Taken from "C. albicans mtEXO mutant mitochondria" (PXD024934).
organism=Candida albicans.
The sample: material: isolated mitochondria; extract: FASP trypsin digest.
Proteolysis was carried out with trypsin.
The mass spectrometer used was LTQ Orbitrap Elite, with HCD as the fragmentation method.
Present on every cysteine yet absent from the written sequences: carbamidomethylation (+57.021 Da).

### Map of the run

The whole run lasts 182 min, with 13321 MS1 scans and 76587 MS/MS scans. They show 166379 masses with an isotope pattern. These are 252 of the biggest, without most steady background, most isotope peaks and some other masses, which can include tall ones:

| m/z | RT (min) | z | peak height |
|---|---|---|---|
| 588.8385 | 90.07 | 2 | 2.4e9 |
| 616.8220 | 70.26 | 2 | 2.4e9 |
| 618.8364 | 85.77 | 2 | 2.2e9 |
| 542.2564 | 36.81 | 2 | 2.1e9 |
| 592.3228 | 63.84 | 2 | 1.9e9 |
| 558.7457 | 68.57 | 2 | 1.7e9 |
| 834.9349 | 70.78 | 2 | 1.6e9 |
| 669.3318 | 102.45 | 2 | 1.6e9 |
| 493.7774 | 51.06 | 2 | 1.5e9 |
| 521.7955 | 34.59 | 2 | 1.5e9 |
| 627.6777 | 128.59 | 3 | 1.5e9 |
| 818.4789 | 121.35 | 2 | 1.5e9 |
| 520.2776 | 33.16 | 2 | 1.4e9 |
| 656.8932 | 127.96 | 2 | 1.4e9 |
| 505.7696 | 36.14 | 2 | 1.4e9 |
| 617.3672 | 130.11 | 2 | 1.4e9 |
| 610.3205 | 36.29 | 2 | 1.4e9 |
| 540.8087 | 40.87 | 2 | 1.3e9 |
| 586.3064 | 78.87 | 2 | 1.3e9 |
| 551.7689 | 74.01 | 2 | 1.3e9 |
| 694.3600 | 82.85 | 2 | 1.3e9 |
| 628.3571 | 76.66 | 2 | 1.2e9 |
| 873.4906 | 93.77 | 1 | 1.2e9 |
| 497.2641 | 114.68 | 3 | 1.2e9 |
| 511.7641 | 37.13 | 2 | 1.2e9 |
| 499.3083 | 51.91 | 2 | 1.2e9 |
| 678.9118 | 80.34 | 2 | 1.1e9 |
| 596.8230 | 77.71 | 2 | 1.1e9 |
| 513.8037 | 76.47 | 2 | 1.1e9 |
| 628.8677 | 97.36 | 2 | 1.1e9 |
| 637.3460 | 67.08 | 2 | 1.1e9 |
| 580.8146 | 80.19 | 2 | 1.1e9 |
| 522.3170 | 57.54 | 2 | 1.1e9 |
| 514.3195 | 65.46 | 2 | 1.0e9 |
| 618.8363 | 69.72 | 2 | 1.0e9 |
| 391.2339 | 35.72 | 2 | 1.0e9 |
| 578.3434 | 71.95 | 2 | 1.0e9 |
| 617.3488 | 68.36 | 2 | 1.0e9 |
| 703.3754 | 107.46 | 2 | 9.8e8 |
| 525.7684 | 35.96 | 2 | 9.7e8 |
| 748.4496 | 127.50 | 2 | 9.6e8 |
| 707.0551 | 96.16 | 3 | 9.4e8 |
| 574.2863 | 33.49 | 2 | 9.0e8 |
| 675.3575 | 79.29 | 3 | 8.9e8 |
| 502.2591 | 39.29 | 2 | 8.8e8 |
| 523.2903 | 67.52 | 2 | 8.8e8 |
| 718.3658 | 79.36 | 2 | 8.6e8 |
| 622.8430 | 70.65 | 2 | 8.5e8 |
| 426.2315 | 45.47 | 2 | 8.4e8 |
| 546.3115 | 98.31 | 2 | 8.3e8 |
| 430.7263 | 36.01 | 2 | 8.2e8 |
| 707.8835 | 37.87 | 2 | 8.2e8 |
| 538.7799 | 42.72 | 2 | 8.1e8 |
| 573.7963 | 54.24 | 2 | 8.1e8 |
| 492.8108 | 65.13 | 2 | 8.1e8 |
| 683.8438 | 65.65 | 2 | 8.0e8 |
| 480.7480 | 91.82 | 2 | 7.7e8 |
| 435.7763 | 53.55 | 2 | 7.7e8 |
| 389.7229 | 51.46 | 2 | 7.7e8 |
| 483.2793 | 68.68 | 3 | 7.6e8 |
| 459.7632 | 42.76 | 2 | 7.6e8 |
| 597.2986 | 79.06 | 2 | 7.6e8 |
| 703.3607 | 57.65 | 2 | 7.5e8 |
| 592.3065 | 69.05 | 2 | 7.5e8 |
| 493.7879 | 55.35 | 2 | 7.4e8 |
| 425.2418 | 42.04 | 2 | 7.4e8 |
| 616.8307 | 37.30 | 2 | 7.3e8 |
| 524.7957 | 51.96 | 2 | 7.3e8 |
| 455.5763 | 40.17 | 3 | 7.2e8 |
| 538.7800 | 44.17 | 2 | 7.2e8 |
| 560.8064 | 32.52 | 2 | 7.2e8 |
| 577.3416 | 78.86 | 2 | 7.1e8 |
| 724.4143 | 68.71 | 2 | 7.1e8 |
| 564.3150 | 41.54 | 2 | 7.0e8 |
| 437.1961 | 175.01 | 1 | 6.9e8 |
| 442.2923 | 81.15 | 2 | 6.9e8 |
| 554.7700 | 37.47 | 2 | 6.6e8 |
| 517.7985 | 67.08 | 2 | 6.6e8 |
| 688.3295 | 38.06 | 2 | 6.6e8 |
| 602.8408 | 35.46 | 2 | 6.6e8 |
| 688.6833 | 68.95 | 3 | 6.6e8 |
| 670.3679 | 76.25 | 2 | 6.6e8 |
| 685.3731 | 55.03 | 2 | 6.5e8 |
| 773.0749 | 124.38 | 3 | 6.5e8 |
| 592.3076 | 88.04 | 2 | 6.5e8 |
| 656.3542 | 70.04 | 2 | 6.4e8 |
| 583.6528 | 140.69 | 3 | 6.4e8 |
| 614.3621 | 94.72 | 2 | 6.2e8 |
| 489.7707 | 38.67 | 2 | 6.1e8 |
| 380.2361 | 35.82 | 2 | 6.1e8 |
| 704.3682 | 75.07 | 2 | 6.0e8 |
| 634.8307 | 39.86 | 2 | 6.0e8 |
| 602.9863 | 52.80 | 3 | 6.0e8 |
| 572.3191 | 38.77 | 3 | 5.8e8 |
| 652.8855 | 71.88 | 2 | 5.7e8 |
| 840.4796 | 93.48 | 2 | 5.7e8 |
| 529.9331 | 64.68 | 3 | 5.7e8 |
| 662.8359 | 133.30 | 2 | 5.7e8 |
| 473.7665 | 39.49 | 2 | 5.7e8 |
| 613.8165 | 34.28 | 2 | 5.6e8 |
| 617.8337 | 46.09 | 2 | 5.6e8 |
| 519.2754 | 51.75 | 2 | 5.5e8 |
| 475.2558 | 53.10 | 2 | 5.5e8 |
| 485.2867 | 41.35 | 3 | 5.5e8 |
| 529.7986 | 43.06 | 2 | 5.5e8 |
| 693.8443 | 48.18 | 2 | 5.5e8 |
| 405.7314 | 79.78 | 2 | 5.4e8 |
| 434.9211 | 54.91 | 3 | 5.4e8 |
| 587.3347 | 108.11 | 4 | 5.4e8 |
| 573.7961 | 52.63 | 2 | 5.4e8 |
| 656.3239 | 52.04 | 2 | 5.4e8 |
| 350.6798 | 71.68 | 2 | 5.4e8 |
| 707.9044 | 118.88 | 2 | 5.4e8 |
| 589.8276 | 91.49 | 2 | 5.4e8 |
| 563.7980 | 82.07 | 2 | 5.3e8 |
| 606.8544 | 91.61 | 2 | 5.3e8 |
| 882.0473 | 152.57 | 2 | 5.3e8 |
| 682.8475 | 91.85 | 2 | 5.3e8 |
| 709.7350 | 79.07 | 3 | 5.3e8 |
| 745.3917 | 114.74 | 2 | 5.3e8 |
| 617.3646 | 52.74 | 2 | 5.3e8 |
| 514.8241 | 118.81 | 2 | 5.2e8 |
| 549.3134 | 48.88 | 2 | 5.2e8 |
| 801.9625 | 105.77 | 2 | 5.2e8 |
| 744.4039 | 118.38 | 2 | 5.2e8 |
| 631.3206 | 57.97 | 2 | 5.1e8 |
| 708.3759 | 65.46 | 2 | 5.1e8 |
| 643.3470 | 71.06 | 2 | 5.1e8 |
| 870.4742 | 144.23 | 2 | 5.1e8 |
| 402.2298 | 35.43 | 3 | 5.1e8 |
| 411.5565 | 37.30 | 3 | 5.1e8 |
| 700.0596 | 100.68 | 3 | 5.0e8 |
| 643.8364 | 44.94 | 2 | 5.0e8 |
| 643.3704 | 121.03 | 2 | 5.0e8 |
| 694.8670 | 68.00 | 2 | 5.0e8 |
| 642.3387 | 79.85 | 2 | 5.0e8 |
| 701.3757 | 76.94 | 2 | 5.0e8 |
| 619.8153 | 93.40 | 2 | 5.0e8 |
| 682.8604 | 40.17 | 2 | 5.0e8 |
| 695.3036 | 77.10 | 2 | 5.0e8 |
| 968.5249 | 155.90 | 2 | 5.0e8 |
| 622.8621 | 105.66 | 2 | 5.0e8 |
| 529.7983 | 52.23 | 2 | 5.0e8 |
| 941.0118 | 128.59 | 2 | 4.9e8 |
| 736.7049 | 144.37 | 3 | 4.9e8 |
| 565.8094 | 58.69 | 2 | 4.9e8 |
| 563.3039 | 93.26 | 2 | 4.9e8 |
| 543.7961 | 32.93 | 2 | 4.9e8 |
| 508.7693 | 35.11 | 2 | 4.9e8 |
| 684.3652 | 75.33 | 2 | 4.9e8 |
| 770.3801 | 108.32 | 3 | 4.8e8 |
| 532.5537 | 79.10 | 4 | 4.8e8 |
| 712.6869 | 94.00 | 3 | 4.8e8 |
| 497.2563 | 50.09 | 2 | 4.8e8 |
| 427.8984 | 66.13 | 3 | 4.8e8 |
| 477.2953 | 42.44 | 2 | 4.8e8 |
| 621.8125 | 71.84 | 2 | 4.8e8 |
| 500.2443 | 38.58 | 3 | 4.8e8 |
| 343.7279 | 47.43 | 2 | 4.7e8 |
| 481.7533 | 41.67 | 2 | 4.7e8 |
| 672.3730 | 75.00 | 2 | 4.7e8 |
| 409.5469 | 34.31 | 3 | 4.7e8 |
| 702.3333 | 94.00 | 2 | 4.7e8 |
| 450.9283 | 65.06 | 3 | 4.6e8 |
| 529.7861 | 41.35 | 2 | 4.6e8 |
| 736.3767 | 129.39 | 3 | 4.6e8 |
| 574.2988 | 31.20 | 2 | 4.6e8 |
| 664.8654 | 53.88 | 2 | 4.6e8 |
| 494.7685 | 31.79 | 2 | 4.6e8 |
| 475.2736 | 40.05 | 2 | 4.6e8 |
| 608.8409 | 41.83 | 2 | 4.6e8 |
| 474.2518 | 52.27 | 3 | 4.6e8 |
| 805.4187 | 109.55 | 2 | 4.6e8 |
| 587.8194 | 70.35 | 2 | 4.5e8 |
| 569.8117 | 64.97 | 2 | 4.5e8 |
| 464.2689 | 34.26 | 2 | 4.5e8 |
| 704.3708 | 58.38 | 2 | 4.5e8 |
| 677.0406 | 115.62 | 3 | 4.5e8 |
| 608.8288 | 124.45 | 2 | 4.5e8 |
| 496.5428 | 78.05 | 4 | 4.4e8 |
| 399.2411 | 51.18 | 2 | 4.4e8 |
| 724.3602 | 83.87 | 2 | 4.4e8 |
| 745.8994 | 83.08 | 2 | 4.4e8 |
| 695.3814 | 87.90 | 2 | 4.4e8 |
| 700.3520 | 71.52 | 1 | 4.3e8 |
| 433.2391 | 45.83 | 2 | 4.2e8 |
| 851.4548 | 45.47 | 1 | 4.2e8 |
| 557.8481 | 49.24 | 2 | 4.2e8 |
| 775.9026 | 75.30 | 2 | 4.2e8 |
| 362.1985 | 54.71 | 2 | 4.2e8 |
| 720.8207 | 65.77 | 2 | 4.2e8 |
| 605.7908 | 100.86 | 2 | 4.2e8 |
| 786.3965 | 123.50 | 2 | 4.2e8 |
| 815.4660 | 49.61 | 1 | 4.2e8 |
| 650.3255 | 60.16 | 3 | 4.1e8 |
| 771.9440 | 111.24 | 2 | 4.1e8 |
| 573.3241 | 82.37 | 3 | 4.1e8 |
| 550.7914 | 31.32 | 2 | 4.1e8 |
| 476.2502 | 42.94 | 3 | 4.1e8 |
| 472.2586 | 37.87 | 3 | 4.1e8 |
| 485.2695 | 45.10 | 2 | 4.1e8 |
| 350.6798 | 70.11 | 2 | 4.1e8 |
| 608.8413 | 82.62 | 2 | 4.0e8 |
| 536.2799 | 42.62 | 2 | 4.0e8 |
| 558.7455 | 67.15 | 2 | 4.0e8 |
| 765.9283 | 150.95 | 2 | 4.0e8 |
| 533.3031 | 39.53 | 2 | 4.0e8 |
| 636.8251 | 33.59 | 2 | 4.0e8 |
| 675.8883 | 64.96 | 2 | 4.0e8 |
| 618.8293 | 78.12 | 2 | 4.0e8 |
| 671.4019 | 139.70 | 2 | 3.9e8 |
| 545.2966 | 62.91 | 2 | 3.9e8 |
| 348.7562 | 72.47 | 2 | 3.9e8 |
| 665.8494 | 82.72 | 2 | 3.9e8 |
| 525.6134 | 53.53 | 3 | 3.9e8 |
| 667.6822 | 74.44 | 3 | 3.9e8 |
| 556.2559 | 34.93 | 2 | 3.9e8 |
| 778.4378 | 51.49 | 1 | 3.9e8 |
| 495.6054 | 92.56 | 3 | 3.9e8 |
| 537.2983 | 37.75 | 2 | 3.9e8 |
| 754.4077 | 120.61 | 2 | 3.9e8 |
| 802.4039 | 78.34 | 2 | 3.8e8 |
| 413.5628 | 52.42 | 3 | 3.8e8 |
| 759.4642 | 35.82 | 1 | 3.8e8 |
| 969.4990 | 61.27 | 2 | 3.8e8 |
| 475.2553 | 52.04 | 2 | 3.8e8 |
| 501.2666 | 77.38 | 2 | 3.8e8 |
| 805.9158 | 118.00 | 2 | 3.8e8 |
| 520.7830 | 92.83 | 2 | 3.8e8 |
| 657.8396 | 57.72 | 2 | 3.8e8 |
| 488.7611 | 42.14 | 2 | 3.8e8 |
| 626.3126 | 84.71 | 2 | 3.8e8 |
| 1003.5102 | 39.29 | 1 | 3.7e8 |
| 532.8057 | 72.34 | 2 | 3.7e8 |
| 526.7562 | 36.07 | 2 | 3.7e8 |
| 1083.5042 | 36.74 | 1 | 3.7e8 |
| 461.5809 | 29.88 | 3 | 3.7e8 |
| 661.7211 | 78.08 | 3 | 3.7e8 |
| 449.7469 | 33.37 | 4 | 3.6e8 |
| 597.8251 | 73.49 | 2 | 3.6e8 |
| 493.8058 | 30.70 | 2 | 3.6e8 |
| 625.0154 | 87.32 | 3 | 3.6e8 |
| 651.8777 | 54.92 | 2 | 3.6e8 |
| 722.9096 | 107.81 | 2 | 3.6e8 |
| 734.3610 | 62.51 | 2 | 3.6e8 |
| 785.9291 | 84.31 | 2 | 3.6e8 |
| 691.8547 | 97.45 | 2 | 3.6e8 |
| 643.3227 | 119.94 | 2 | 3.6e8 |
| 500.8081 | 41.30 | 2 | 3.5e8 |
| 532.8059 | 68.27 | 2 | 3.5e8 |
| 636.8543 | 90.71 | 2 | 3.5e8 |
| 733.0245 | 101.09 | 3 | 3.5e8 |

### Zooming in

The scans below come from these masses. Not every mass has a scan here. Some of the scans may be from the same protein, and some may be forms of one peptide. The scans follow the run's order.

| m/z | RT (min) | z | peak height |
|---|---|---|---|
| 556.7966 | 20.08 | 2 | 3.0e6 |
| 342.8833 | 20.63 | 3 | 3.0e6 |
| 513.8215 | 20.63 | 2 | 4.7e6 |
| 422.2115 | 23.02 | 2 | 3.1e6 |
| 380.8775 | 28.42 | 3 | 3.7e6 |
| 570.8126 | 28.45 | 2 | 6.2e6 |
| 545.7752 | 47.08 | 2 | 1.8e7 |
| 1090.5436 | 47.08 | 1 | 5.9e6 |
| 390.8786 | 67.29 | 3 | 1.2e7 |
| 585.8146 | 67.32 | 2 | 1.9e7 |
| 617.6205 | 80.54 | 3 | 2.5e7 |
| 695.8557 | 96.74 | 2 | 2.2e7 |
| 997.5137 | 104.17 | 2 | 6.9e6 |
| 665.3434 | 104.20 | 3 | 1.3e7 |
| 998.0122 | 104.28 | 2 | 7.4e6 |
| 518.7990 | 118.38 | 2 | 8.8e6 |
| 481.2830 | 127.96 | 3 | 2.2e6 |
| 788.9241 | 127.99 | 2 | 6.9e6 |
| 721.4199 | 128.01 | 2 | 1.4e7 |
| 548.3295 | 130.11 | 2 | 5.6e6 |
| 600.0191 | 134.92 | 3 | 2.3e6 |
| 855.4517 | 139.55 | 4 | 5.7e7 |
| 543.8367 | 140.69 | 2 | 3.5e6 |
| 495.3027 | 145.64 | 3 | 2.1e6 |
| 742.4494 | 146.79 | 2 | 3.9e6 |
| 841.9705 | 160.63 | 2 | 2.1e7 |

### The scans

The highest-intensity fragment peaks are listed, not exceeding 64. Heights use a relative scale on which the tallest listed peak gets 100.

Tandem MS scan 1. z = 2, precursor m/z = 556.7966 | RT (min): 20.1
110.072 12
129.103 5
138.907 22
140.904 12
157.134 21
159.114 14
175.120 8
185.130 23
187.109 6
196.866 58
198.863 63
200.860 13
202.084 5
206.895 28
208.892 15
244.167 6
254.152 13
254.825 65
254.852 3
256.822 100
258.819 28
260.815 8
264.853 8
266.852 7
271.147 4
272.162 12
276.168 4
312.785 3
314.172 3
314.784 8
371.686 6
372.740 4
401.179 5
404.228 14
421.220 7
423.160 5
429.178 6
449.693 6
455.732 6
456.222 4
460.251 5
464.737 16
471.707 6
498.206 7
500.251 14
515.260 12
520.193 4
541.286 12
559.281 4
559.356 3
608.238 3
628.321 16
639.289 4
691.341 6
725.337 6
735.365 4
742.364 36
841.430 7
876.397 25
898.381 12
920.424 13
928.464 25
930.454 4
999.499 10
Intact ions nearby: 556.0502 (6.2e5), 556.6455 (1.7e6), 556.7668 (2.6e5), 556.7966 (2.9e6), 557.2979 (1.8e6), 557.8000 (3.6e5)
Assigned peaks:
175.120,y1 +R
276.168,y2 +T
404.228,y4 +GA
541.286,y5 +H
271.147,y5++
628.321,y6 +S
742.364,y7 +N
371.686,y7++
841.430,y8 +V
421.220,y8++
928.464,y9 +S
464.737,y9++
999.499,y10 +A
500.251,y10++
185.130,b2 +IA
272.162,b3 +S
725.337,y7-NH3
455.732,y9-H2O++
456.222,y9-NH3++
254.152,b3-H2O
157.134,a2
244.167,a3
110.072,imm H
Putative peptide: IASVNSHGATR
Estimated probability: 99%

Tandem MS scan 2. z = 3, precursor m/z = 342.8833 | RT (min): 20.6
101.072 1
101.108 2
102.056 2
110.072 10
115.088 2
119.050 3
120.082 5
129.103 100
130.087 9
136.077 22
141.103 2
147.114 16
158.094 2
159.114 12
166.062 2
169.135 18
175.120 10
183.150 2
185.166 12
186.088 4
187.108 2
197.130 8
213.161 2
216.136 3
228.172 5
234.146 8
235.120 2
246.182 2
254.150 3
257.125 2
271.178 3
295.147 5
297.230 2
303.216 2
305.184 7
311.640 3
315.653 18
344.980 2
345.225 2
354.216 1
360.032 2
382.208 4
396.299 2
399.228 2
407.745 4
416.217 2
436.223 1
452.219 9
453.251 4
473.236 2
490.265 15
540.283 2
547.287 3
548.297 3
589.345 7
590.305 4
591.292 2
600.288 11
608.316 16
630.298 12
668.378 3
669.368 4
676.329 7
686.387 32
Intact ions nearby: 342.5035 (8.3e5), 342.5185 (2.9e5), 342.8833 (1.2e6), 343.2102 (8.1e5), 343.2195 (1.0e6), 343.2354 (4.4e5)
Assigned peaks:
147.114,y1 +K
234.146,y2 +S
305.184,y3 +A
490.265,y5 +GQ
686.387,y7 +PV
407.745,y8++ +K
213.161,b2 +IV
129.103,y1-H2O
130.087,y1-NH3
216.136,y2-H2O
416.217,y4-NH3
473.236,y5-NH3
668.378,y7-H2O
399.228,y8-NH3++
185.166,a2
254.150,internal PVG
257.125,internal GQA
382.208,internal PVGQ
453.251,internal PVGQA
540.283,internal PVGQAS
101.072,imm Q
101.108,imm K
Putative peptide: IVKPVGQASK
Estimated probability: 98%

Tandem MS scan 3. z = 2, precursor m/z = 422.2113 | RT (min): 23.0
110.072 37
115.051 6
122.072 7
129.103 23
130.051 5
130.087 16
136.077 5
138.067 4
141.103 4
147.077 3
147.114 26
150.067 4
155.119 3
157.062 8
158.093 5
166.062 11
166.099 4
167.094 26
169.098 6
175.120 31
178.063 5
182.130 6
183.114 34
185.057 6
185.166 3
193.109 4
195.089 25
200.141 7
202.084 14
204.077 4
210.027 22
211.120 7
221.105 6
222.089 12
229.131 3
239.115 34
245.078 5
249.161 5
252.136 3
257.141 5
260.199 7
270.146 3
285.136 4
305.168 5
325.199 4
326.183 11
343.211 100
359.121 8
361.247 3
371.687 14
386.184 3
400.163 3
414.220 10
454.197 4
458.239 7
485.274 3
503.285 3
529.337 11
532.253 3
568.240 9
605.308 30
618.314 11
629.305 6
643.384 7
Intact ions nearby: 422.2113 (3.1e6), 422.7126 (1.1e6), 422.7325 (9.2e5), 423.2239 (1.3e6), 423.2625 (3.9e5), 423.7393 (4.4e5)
Assigned peaks:
175.120,y1 +R
343.211,y3 +PA
458.239,y4 +D
605.308,y5 +F
371.687,y6++ +H
239.115,b2 +TH
386.184,b3 +F
158.093,y1-NH3
229.131,y2-NH3
325.199,y3-H2O
326.183,y3-NH3
221.105,b2-H2O
211.120,a2
141.103,internal PA-CO
169.098,internal PA
257.141,internal HF-CO
285.136,internal HF
400.163,internal HFD
110.072,imm H
Putative peptide: THFDPAR
Estimated probability: 99%

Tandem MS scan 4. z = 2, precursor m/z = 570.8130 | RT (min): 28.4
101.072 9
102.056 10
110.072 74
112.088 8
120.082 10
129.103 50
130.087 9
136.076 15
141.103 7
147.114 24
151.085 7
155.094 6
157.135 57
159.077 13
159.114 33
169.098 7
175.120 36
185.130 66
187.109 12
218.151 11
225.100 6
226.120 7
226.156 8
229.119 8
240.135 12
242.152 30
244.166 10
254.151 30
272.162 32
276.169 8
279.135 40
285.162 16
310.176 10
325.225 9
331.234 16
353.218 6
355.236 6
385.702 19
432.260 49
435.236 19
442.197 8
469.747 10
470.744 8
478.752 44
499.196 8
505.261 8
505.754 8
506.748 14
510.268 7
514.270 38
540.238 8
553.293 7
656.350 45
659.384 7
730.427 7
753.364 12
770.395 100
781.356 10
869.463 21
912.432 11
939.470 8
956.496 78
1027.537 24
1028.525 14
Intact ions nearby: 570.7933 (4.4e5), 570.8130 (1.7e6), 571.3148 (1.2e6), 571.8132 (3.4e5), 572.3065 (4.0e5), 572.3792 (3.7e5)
Assigned peaks:
175.120,y1 +R
276.169,y2 +T
432.260,y4 +GV
285.162,y5++ +H
656.350,y6 +S
770.395,y7 +N
385.702,y7++
869.463,y8 +V
435.236,y8++
956.496,y9 +S
478.752,y9++
1027.537,y10 +A
514.270,y10++
185.130,b2 +IA
272.162,b3 +S
753.364,y7-NH3
939.470,y9-NH3
469.747,y9-H2O++
505.261,y10-H2O++
505.754,y10-NH3++
254.151,b3-H2O
353.218,b4-H2O
157.135,a2
244.166,a3
159.077,internal AS
159.114,internal SV-CO
169.098,internal SV-H2O
187.109,internal SV
225.100,internal SH
110.072,imm H
112.088,imm R-NH3
Putative peptide: IASVNSHGVTR
Estimated probability: 99%

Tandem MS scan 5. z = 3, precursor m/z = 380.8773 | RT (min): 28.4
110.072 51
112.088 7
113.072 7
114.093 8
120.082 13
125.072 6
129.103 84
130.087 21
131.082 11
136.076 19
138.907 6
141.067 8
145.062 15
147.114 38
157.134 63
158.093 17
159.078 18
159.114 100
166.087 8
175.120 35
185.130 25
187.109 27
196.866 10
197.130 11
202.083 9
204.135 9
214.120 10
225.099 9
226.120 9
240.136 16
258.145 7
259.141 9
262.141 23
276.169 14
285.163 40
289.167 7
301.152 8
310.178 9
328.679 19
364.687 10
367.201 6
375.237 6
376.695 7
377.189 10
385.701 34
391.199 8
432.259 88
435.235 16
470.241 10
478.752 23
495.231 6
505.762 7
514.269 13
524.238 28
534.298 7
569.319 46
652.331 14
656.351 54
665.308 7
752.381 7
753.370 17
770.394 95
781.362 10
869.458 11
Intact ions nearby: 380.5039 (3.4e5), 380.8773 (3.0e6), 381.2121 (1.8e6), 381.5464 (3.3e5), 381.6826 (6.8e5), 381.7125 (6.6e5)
Same neutral mass as scan 4, at another charge and at about the same time. Shared peaks include scan 4's y5++, y6, y7, y7++, y8, y8++, y9++ and y10++.
Assigned peaks:
175.120,y1 +R
276.169,y2 +T
375.237,y3 +V
432.259,y4 +G
569.319,y5 +H
285.163,y5++
656.351,y6 +S
328.679,y6++
770.394,y7 +N
385.701,y7++
869.458,y8 +V
435.235,y8++
478.752,y9++ +S
514.269,y10++ +A
185.130,b2 +IA
158.093,y1-NH3
259.141,y2-NH3
752.381,y7-H2O
753.370,y7-NH3
376.695,y7-H2O++
377.189,y7-NH3++
470.241,y9-NH3++
505.762,y10-NH3++
157.134,a2
131.082,internal AS-CO
141.067,internal AS-H2O
159.078,internal AS
159.114,internal SV-CO
187.109,internal SV
202.083,internal NS
214.120,internal VN
225.099,internal SH
240.136,internal ASV-H2O
258.145,internal ASV
301.152,internal SVN
110.072,imm H
112.088,imm R-NH3
Putative peptide: IASVNSHGVTR
Estimated probability: 99%

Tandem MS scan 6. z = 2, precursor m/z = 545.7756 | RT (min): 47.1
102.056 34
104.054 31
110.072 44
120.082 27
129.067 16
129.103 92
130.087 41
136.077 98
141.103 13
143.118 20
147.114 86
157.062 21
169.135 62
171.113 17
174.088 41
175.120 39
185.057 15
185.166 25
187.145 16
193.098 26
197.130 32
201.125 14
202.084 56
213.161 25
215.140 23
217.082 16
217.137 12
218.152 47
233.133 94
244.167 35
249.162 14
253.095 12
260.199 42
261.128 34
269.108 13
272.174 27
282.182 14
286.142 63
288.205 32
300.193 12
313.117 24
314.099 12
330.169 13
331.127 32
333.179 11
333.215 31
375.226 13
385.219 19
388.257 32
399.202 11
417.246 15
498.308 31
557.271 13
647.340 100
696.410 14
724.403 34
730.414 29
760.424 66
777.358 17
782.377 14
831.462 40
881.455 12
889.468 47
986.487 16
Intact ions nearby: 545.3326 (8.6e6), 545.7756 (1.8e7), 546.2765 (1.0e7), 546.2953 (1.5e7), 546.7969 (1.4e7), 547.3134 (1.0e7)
Assigned peaks:
175.120,y1 +R
288.205,y2 +L
417.246,y3 +E
647.340,y5 +TE
760.424,y6 +I
889.468,y7 +E
202.084,b2 +NS
331.127,b3 +E
185.057,b2-NH3
313.117,b3-H2O
314.099,b3-NH3
174.088,a2
330.169,internal SEI
102.056,imm E
Putative peptide: NSEITEELR
Estimated probability: 99%
Apparently also in the isolation window: IRDIPEMGYSAHDK/3 at m/z 544.60, with y1 147.114, b3 385.219, y3 399.202, b4 498.308, y5 557.271, b6 724.403, y7 777.358

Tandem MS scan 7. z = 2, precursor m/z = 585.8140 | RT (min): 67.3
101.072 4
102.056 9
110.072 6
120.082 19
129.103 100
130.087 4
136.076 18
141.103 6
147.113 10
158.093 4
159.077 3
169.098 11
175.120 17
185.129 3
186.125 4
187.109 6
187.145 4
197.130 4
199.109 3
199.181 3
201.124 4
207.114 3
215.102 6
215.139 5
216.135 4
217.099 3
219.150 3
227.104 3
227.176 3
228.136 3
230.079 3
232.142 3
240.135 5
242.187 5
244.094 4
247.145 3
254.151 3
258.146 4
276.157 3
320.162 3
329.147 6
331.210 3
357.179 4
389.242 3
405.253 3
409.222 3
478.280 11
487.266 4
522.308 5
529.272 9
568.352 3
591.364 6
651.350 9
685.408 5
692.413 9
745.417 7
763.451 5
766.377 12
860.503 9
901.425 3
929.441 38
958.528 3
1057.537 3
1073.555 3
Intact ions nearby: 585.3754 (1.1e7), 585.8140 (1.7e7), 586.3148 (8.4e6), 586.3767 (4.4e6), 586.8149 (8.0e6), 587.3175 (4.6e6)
Assigned peaks:
175.120,y1 +R
409.222,y3 +SF
522.308,y4 +I
651.350,y5 +E
766.377,y6 +D
929.441,y7 +Y
1057.537,y8 +K
529.272,y8++
242.187,b2 +IK
405.253,b3 +Y
158.093,y1-NH3
102.056,imm E
120.082,imm F
136.076,imm Y
Putative peptide: IKYDEISFR
Estimated probability: 99%
Apparently also in the isolation window: VDNVDQLIEK/2 at m/z 586.81, with y1 147.113, b2 215.102, y2 276.157, b3 329.147, y3 389.242, y6 745.417, y8 958.528, y9 1073.555

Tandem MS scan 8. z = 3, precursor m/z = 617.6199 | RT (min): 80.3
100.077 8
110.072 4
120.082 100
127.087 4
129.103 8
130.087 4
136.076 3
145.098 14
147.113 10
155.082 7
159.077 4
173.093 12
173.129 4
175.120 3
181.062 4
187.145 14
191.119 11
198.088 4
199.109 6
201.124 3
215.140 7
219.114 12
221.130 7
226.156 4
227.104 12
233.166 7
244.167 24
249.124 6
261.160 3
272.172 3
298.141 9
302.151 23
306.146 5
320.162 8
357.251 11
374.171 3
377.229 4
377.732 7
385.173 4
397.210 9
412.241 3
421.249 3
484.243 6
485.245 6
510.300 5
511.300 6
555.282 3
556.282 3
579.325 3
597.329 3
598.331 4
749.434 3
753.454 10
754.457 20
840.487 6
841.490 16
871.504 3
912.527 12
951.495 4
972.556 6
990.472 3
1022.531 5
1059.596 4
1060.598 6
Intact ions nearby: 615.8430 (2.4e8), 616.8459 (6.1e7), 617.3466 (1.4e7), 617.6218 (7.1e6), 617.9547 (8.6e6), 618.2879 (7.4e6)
Assigned peaks:
147.113,y1 +K
990.472,y8
129.103,y1-H2O
130.087,y1-NH3
173.093,y3-H2O++
374.171,internal PEF
110.072,imm H
120.082,imm F
Putative peptide: QDPEFMINTHQFSEK
Estimated probability: 60%
Other contenders: none of these - 40%

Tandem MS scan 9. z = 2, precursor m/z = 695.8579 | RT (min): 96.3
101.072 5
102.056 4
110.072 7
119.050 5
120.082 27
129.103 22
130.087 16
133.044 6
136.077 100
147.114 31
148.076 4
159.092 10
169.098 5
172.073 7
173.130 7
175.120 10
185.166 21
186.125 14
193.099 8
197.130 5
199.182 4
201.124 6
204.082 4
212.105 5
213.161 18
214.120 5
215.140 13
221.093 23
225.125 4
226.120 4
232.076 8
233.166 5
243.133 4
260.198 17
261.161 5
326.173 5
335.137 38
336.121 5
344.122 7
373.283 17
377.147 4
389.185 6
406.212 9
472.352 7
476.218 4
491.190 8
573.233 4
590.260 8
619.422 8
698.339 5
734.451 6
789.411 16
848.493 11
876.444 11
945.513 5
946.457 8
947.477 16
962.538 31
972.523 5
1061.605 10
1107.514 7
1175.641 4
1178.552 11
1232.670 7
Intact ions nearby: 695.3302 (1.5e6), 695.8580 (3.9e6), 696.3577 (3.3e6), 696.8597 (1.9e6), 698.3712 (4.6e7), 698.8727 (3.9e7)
Assigned peaks:
175.120,y1 +R
789.411,y6
876.444,y7 +S
947.477,y8 +A
1107.514,y9 +C
1178.552,y10 +A
213.161,b2 +VL
185.166,a2
133.044,imm C(cam)
159.092,imm W
Putative peptide: VLACASPLMWSR
Estimated probability: 99%

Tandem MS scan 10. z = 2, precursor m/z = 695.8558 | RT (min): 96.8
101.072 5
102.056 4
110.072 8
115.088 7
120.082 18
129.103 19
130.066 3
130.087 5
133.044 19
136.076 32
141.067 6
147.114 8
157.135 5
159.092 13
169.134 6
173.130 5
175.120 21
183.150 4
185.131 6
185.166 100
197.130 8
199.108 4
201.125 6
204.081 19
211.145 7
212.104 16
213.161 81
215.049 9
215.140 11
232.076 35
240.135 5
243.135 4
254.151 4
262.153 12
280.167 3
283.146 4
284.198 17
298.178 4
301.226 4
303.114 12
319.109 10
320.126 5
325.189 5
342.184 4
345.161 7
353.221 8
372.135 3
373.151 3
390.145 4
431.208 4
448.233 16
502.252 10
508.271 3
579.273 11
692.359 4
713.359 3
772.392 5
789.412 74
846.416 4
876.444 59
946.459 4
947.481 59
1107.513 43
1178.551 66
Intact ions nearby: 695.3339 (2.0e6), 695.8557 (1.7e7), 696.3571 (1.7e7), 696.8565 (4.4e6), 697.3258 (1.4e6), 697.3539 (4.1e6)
The same precursor as scan 9. Recurring here: scan 9's b2, y1, y6, y7, y8, y9 and y10.
Assigned peaks:
175.120,y1 +R
262.153,y2 +S
448.233,y3 +W
579.273,y4 +M
692.359,y5 +L
789.412,y6 +P
876.444,y7 +S
947.481,y8 +A
1107.513,y9 +C
1178.551,y10 +A
213.161,b2 +VL
284.198,b3 +A
431.208,y3-NH3
772.392,y6-NH3
185.166,a2
157.135,internal LA-CO
183.150,internal PL-CO
185.131,internal LA
204.081,internal AC-CO
211.145,internal PL
232.076,internal AC
280.167,internal SPL-H2O
298.178,internal SPL
303.114,internal ACA
319.109,internal CAS
342.184,internal PLM
345.161,internal LAC
390.145,internal ACAS
133.044,imm C(cam)
159.092,imm W
Putative peptide: VLACASPLMWSR
Estimated probability: 99%

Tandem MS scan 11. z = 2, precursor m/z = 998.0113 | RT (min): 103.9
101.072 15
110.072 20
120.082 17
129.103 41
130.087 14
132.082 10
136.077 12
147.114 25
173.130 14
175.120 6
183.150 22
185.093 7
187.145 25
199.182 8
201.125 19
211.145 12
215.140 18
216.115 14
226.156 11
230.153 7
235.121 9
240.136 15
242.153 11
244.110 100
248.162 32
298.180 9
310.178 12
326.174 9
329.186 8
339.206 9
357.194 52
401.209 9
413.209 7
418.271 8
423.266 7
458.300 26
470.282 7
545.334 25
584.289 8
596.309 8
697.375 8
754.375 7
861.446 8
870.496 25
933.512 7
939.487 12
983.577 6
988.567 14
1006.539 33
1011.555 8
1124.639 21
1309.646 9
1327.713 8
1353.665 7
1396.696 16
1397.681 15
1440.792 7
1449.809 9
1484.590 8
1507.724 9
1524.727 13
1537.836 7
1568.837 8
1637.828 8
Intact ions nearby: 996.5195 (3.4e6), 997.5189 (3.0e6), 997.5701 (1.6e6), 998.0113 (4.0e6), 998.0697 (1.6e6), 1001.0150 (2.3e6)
Assigned peaks:
147.114,y1 +K
310.178,y2 +Y
423.266,y3 +L
1006.539,y8
1309.646,y11 +STD
1396.696,y12 +S
1524.727,y13 +Q
1637.828,y14 +I
244.110,b2 +GW
357.194,b3 +I
470.282,b4 +I
129.103,y1-H2O
130.087,y1-NH3
1507.724,y13-NH3
216.115,a2
329.186,internal IQS
584.289,internal PHSYV
697.375,internal PHSYVL
101.072,imm Q
110.072,imm H
136.077,imm Y
Putative peptide: GWIIQSSTDPHSYVLYK selected as M+1
Estimated probability: 99%

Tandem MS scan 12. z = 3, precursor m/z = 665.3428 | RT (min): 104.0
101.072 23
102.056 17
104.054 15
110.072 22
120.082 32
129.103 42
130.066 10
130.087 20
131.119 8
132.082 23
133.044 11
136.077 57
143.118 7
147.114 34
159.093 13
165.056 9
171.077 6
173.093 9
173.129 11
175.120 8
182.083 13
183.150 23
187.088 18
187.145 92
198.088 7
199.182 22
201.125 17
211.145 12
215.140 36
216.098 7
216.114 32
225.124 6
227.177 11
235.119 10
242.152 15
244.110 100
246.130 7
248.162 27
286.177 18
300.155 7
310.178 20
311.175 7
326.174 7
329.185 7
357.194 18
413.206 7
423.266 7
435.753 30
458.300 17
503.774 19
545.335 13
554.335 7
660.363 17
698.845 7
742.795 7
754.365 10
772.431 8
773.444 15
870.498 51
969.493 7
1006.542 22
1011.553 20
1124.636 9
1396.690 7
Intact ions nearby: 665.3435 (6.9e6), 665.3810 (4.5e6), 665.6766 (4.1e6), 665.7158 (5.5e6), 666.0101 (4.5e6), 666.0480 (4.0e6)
Assigned peaks:
147.114,y1 +K
310.178,y2 +Y
423.266,y3 +L
772.431,y6 +SYV
1006.542,y8 +PH
503.774,y8++
1396.690,y12
698.845,y12++
244.110,b2 +GW
357.194,b3 +I
129.103,y1-H2O
130.087,y1-NH3
754.365,y13-NH3++
216.114,a2
311.175,internal IQS-H2O
329.185,internal IQS
101.072,imm Q
110.072,imm H
136.077,imm Y
159.093,imm W
Putative peptide: GWIIQSSTDPHSYVLYK
Estimated probability: 99%

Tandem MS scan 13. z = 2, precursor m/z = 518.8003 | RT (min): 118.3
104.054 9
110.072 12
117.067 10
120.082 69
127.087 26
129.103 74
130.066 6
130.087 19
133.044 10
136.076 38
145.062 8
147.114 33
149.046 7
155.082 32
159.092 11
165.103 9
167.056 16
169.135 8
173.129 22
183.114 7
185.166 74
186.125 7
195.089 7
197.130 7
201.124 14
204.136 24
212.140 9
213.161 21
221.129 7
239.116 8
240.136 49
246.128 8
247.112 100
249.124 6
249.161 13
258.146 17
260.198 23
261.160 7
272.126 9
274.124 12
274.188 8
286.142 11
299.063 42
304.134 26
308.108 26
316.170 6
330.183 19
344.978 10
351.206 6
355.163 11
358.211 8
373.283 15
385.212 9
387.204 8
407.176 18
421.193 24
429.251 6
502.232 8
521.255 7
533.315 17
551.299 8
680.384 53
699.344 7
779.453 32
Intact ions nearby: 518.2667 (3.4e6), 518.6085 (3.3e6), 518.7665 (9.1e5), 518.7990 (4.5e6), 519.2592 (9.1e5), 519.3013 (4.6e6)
Assigned peaks:
147.114,y1 +K
260.198,y2 +L
373.283,y3 +L
533.315,y4 +C
680.384,y5 +F
779.453,y6 +V
145.062,b2 +GS
258.146,b3 +L
129.103,y1-H2O
130.087,y1-NH3
240.136,b3-H2O
117.067,a2
407.176,internal VFC
421.193,internal FCL
120.082,imm F
133.044,imm C(cam)
Putative peptide: GSLVFCLLK
Estimated probability: 99%

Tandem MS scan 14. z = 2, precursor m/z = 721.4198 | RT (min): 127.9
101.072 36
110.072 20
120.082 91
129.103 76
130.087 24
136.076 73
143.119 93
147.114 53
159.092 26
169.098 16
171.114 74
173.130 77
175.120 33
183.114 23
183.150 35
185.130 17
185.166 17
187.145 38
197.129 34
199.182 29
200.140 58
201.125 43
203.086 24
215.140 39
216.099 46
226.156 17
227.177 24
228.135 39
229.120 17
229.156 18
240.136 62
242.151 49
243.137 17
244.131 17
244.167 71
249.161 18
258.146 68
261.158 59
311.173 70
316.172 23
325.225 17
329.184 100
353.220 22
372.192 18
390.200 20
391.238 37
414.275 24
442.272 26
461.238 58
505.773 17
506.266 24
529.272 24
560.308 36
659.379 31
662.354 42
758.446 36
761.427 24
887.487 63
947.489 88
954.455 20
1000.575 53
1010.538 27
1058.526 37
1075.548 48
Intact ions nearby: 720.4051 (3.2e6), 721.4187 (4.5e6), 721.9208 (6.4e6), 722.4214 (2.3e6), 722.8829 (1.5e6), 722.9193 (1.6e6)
Assigned peaks:
147.114,y1 +K
261.158,y2 +N
390.200,y3 +E
461.238,y4 +A
560.308,y5 +V
659.379,y6 +V
758.446,y7 +V
887.487,y8 +E
1000.575,y9 +L
215.140,b2 +LT
329.184,b3 +N
442.272,b4 +L
129.103,y1-H2O
130.087,y1-NH3
244.131,y2-NH3
372.192,y3-H2O
197.129,b2-H2O
311.173,b3-H2O
187.145,a2
414.275,a4
Putative peptide: LTNLLEVVVAENK
Estimated probability: 99%

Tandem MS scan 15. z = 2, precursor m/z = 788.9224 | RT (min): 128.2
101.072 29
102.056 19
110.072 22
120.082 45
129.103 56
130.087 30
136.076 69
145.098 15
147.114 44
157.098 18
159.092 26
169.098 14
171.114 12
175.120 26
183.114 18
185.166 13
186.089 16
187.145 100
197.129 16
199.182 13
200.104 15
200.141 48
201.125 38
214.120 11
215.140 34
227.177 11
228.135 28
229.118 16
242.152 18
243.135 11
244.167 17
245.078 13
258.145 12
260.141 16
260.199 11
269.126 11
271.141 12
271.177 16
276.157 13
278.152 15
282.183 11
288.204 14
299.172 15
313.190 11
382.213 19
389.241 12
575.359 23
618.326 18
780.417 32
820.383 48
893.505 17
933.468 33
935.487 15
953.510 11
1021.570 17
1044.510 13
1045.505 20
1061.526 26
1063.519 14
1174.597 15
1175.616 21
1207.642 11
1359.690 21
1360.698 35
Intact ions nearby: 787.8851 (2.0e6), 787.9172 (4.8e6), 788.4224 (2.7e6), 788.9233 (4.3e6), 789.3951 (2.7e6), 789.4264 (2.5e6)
Assigned peaks:
147.114,y1 +K
276.157,y2 +E
389.241,y3 +I
780.417,y6 +YEV
893.505,y7 +I
1021.570,y8 +Q
1207.642,y9 +W
157.098,b2 +VG
130.087,y1-NH3
258.145,y2-H2O
129.103,a2
271.141,internal GVN
101.072,imm Q
102.056,imm E
136.076,imm Y
159.092,imm W
Putative peptide: VGVNWQIYEVIEK
Estimated probability: 90%
Apparently also in the isolation window: TIGGALQISDNSELR/2 at m/z 787.42, with y1 175.120, b2 215.140, y2 288.204, y5 618.326, y7 820.383, y8 933.468, y9 1061.526, y13 1359.690

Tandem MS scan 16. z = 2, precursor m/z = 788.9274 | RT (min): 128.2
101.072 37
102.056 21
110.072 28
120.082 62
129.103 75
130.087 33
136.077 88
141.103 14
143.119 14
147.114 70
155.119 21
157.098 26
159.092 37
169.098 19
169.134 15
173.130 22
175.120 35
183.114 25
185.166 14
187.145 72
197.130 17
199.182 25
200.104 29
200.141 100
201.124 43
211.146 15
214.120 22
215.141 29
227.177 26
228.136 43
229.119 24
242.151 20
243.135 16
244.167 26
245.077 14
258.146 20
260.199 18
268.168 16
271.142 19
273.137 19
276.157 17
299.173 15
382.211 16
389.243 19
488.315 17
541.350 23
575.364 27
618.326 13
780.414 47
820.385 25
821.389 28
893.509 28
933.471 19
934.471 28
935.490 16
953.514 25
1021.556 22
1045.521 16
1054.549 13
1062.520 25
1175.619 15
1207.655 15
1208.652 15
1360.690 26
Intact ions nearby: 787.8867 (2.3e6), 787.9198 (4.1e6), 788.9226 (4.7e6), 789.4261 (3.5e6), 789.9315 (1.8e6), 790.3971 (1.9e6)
Same precursor as scan 15 and at about the same time. The peaks in common include scan 15's b2, y1, y2, y3, y6, y7, y8 and y9.
Assigned peaks:
147.114,y1 +K
276.157,y2 +E
389.243,y3 +I
488.315,y4 +V
780.414,y6 +YE
893.509,y7 +I
1021.556,y8 +Q
1207.655,y9 +W
157.098,b2 +VG
130.087,y1-NH3
258.146,y2-H2O
129.103,a2
271.142,internal GVN
101.072,imm Q
102.056,imm E
136.077,imm Y
159.092,imm W
1208.652,y9 iso1
Putative peptide: VGVNWQIYEVIEK
Estimated probability: 99%

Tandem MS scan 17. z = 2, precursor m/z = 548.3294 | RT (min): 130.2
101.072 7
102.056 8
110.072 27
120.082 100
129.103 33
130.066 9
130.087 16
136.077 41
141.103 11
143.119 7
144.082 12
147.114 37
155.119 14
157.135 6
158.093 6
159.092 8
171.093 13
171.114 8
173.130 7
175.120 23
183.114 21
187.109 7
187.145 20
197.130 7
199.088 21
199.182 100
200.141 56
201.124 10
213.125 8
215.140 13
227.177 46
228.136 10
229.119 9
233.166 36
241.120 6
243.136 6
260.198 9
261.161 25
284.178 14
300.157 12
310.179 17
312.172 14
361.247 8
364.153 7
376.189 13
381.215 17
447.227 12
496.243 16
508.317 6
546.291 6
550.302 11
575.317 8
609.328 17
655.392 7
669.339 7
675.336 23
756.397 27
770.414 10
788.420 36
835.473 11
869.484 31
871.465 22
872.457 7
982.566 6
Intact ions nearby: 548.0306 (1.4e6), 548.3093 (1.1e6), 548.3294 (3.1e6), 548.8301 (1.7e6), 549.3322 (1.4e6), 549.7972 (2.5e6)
Assigned peaks:
147.114,y1 +K
310.179,y2 +Y
381.215,y3 +A
496.243,y4 +D
609.328,y5 +L
756.397,y6 +F
869.484,y7 +L
982.566,y8 +L
227.177,b2 +LL
129.103,y1-H2O
130.087,y1-NH3
199.182,a2
201.124,internal LD-CO
229.119,internal LD
233.166,internal LF-CO
261.161,internal LF
300.157,internal LDA
376.189,internal FLD
447.227,internal FLDA
120.082,imm F
136.077,imm Y
Putative peptide: LLLFLDAYK
Estimated probability: 99%

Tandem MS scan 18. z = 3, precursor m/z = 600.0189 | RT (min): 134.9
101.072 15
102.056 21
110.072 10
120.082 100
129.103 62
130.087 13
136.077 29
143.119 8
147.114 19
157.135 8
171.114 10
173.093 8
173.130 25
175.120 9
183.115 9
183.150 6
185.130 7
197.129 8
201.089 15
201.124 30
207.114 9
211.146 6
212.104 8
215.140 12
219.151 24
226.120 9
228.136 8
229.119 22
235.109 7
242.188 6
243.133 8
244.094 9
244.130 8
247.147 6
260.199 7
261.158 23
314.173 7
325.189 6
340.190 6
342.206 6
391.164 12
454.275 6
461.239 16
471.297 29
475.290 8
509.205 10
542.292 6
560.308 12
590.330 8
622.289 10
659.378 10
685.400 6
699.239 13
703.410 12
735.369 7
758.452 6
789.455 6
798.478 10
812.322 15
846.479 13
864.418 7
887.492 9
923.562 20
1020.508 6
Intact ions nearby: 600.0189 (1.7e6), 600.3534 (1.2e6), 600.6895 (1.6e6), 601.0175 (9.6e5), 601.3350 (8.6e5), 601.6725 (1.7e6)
Compared with scan 14, this peptide measures about 356.21 Da heavier. Shared peaks include scan 14's y1, y2, y4, y5, y6, y7 and y8. Moved by the same mass: scan 14's b3 to 685.400 (b6 here), b4 to 798.478 (b7 here).
Assigned peaks:
147.114,y1 +K
261.158,y2 +N
461.239,y4 +AE
560.308,y5 +V
659.378,y6 +V
758.452,y7 +V
887.492,y8 +E
229.119,b2 +ID
685.400,b6
798.478,b7 +L
129.103,y1-H2O
130.087,y1-NH3
244.130,y2-NH3
542.292,y5-H2O
340.190,b3-NH3
201.124,a2
342.206,internal LEV
102.056,imm E
Putative peptide: IDKLTNLLEVVVAENK
Estimated probability: 99%

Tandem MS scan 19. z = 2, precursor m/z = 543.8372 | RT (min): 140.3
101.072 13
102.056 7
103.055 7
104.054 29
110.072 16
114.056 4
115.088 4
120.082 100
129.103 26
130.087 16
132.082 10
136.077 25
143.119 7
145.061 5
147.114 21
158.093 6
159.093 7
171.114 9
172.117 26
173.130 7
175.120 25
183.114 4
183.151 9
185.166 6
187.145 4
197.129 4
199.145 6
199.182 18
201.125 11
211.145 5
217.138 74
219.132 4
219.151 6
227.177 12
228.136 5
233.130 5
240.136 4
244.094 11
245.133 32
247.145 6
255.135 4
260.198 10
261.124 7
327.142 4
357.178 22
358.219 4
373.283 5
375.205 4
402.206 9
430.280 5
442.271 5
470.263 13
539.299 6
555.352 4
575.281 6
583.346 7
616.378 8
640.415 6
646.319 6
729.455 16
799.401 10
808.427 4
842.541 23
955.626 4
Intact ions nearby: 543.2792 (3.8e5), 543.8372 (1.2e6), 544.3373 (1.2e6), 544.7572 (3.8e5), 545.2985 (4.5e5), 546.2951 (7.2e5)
Assigned peaks:
147.114,y1 +K
260.198,y2 +L
373.283,y3 +L
729.455,y6 +LDQ
842.541,y7 +I
955.626,y8 +L
245.133,b2 +ML
358.219,b3 +I
129.103,y1-H2O
130.087,y1-NH3
217.138,a2
357.178,internal LDQ
470.263,internal ILDQ
101.072,imm Q
104.054,imm M
Putative peptide: MLILDQLLK
Estimated probability: 99%

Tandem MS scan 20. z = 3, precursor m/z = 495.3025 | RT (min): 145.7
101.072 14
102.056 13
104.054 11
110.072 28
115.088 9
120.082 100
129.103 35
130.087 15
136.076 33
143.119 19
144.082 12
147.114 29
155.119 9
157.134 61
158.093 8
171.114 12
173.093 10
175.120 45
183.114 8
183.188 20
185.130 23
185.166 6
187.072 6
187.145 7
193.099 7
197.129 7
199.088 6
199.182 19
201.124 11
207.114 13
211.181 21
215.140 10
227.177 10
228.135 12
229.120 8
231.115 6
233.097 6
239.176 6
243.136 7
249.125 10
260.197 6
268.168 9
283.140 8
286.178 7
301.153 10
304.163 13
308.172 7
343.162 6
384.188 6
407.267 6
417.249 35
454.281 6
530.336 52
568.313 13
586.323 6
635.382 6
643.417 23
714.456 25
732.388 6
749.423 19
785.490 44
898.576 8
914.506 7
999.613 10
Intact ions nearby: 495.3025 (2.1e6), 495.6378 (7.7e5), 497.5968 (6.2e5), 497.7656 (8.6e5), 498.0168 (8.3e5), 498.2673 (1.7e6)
Assigned peaks:
175.120,y1 +R
304.163,y2 +E
417.249,y3 +I
530.336,y4 +I
643.417,y5 +I
714.456,y6 +A
785.490,y7 +A
898.576,y8 +I
185.130,b2 +AL
286.178,b3 +T
586.323,b6 +AQT
158.093,y1-NH3
268.168,b3-H2O
568.313,b6-H2O
157.134,a2
283.140,internal TAQ-H2O
301.153,internal TAQ
101.072,imm Q
102.056,imm E
Putative peptide: ALTAQTIAAIIIER
Estimated probability: 99%

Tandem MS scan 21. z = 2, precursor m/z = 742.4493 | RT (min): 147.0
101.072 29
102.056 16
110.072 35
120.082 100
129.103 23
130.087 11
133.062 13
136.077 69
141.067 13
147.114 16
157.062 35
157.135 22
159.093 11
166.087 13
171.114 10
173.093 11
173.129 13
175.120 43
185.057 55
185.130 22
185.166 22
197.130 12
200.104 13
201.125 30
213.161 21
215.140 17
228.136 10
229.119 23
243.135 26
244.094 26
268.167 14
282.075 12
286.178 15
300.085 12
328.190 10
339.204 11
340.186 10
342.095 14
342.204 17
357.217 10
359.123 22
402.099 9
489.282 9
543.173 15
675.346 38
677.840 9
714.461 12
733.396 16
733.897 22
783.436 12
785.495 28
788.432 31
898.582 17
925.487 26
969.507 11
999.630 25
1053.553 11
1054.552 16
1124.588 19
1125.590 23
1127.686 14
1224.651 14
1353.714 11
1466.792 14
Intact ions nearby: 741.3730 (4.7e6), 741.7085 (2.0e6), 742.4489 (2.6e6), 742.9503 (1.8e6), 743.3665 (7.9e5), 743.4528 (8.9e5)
The same neutral mass as scan 20, in a different charge state. Shared peaks include that scan's b2, b3, y1, y6, y7 and y8.
Assigned peaks:
175.120,y1 +R
714.461,y6
785.495,y7 +A
898.582,y8 +I
999.630,y9 +T
1127.686,y10 +Q
185.130,b2 +AL
286.178,b3 +T
357.217,b4 +A
268.167,b3-H2O
339.204,b4-H2O
157.135,a2
101.072,imm Q
102.056,imm E
Putative peptide: ALTAQTIAAIIIER
Estimated probability: 99%

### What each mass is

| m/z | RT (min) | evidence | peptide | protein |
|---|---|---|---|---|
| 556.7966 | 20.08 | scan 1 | IASVNSHGATR | YVC1 |
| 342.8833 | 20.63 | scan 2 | IVKPVGQASK | YVC1 |
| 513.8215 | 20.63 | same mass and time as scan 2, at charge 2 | IVKPVGQASK | YVC1 |
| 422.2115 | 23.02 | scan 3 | THFDPAR | YVC1 |
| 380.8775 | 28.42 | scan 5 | IASVNSHGVTR | a variant or close relative of YVC1 |
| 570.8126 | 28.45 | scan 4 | IASVNSHGVTR | a variant or close relative of YVC1 |
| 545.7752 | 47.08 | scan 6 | NSEITEELR | YVC1 |
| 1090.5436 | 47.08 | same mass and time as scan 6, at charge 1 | NSEITEELR | YVC1 |
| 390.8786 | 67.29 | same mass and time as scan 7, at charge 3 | IKYDEISFR | YVC1 |
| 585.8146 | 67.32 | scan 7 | IKYDEISFR | YVC1 |
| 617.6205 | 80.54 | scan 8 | QDPEFMINTHQFSEK (uncertain) | YVC1, if the peptide is right |
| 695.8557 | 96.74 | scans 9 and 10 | VLACASPLMWSR | YVC1 |
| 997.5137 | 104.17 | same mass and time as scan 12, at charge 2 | GWIIQSSTDPHSYVLYK | YVC1 |
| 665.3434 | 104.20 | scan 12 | GWIIQSSTDPHSYVLYK | YVC1 |
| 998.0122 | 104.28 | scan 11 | GWIIQSSTDPHSYVLYK selected as M+1 | YVC1 |
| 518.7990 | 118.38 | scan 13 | GSLVFCLLK | YVC1 |
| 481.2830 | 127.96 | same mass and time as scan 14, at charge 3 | LTNLLEVVVAENK | YVC1 |
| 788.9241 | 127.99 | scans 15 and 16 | VGVNWQIYEVIEK | YVC1 |
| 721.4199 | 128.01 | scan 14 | LTNLLEVVVAENK | YVC1 |
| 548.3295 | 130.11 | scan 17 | LLLFLDAYK | YVC1 |
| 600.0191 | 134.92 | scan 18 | IDKLTNLLEVVVAENK | YVC1 |
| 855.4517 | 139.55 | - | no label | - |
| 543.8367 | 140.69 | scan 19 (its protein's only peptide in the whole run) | MLILDQLLK | Chromatin-remodeling ATPase (A0A1D8PE13) (rests on one peptide) |
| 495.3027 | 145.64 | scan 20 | ALTAQTIAAIIIER | YVC1 |
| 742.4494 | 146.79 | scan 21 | ALTAQTIAAIIIER | YVC1 |
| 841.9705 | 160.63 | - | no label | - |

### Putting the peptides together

- Scans 1, 2, 3, 4, 5, 6, 7, 9, 10, 11, 12, 13, 14, 15, 16, 17, 18, 20 and 21: 14 peptides of Calcium channel YVC1 (YVC1, Q5A2J7) or of its close relatives. Scan 8 may belong here too.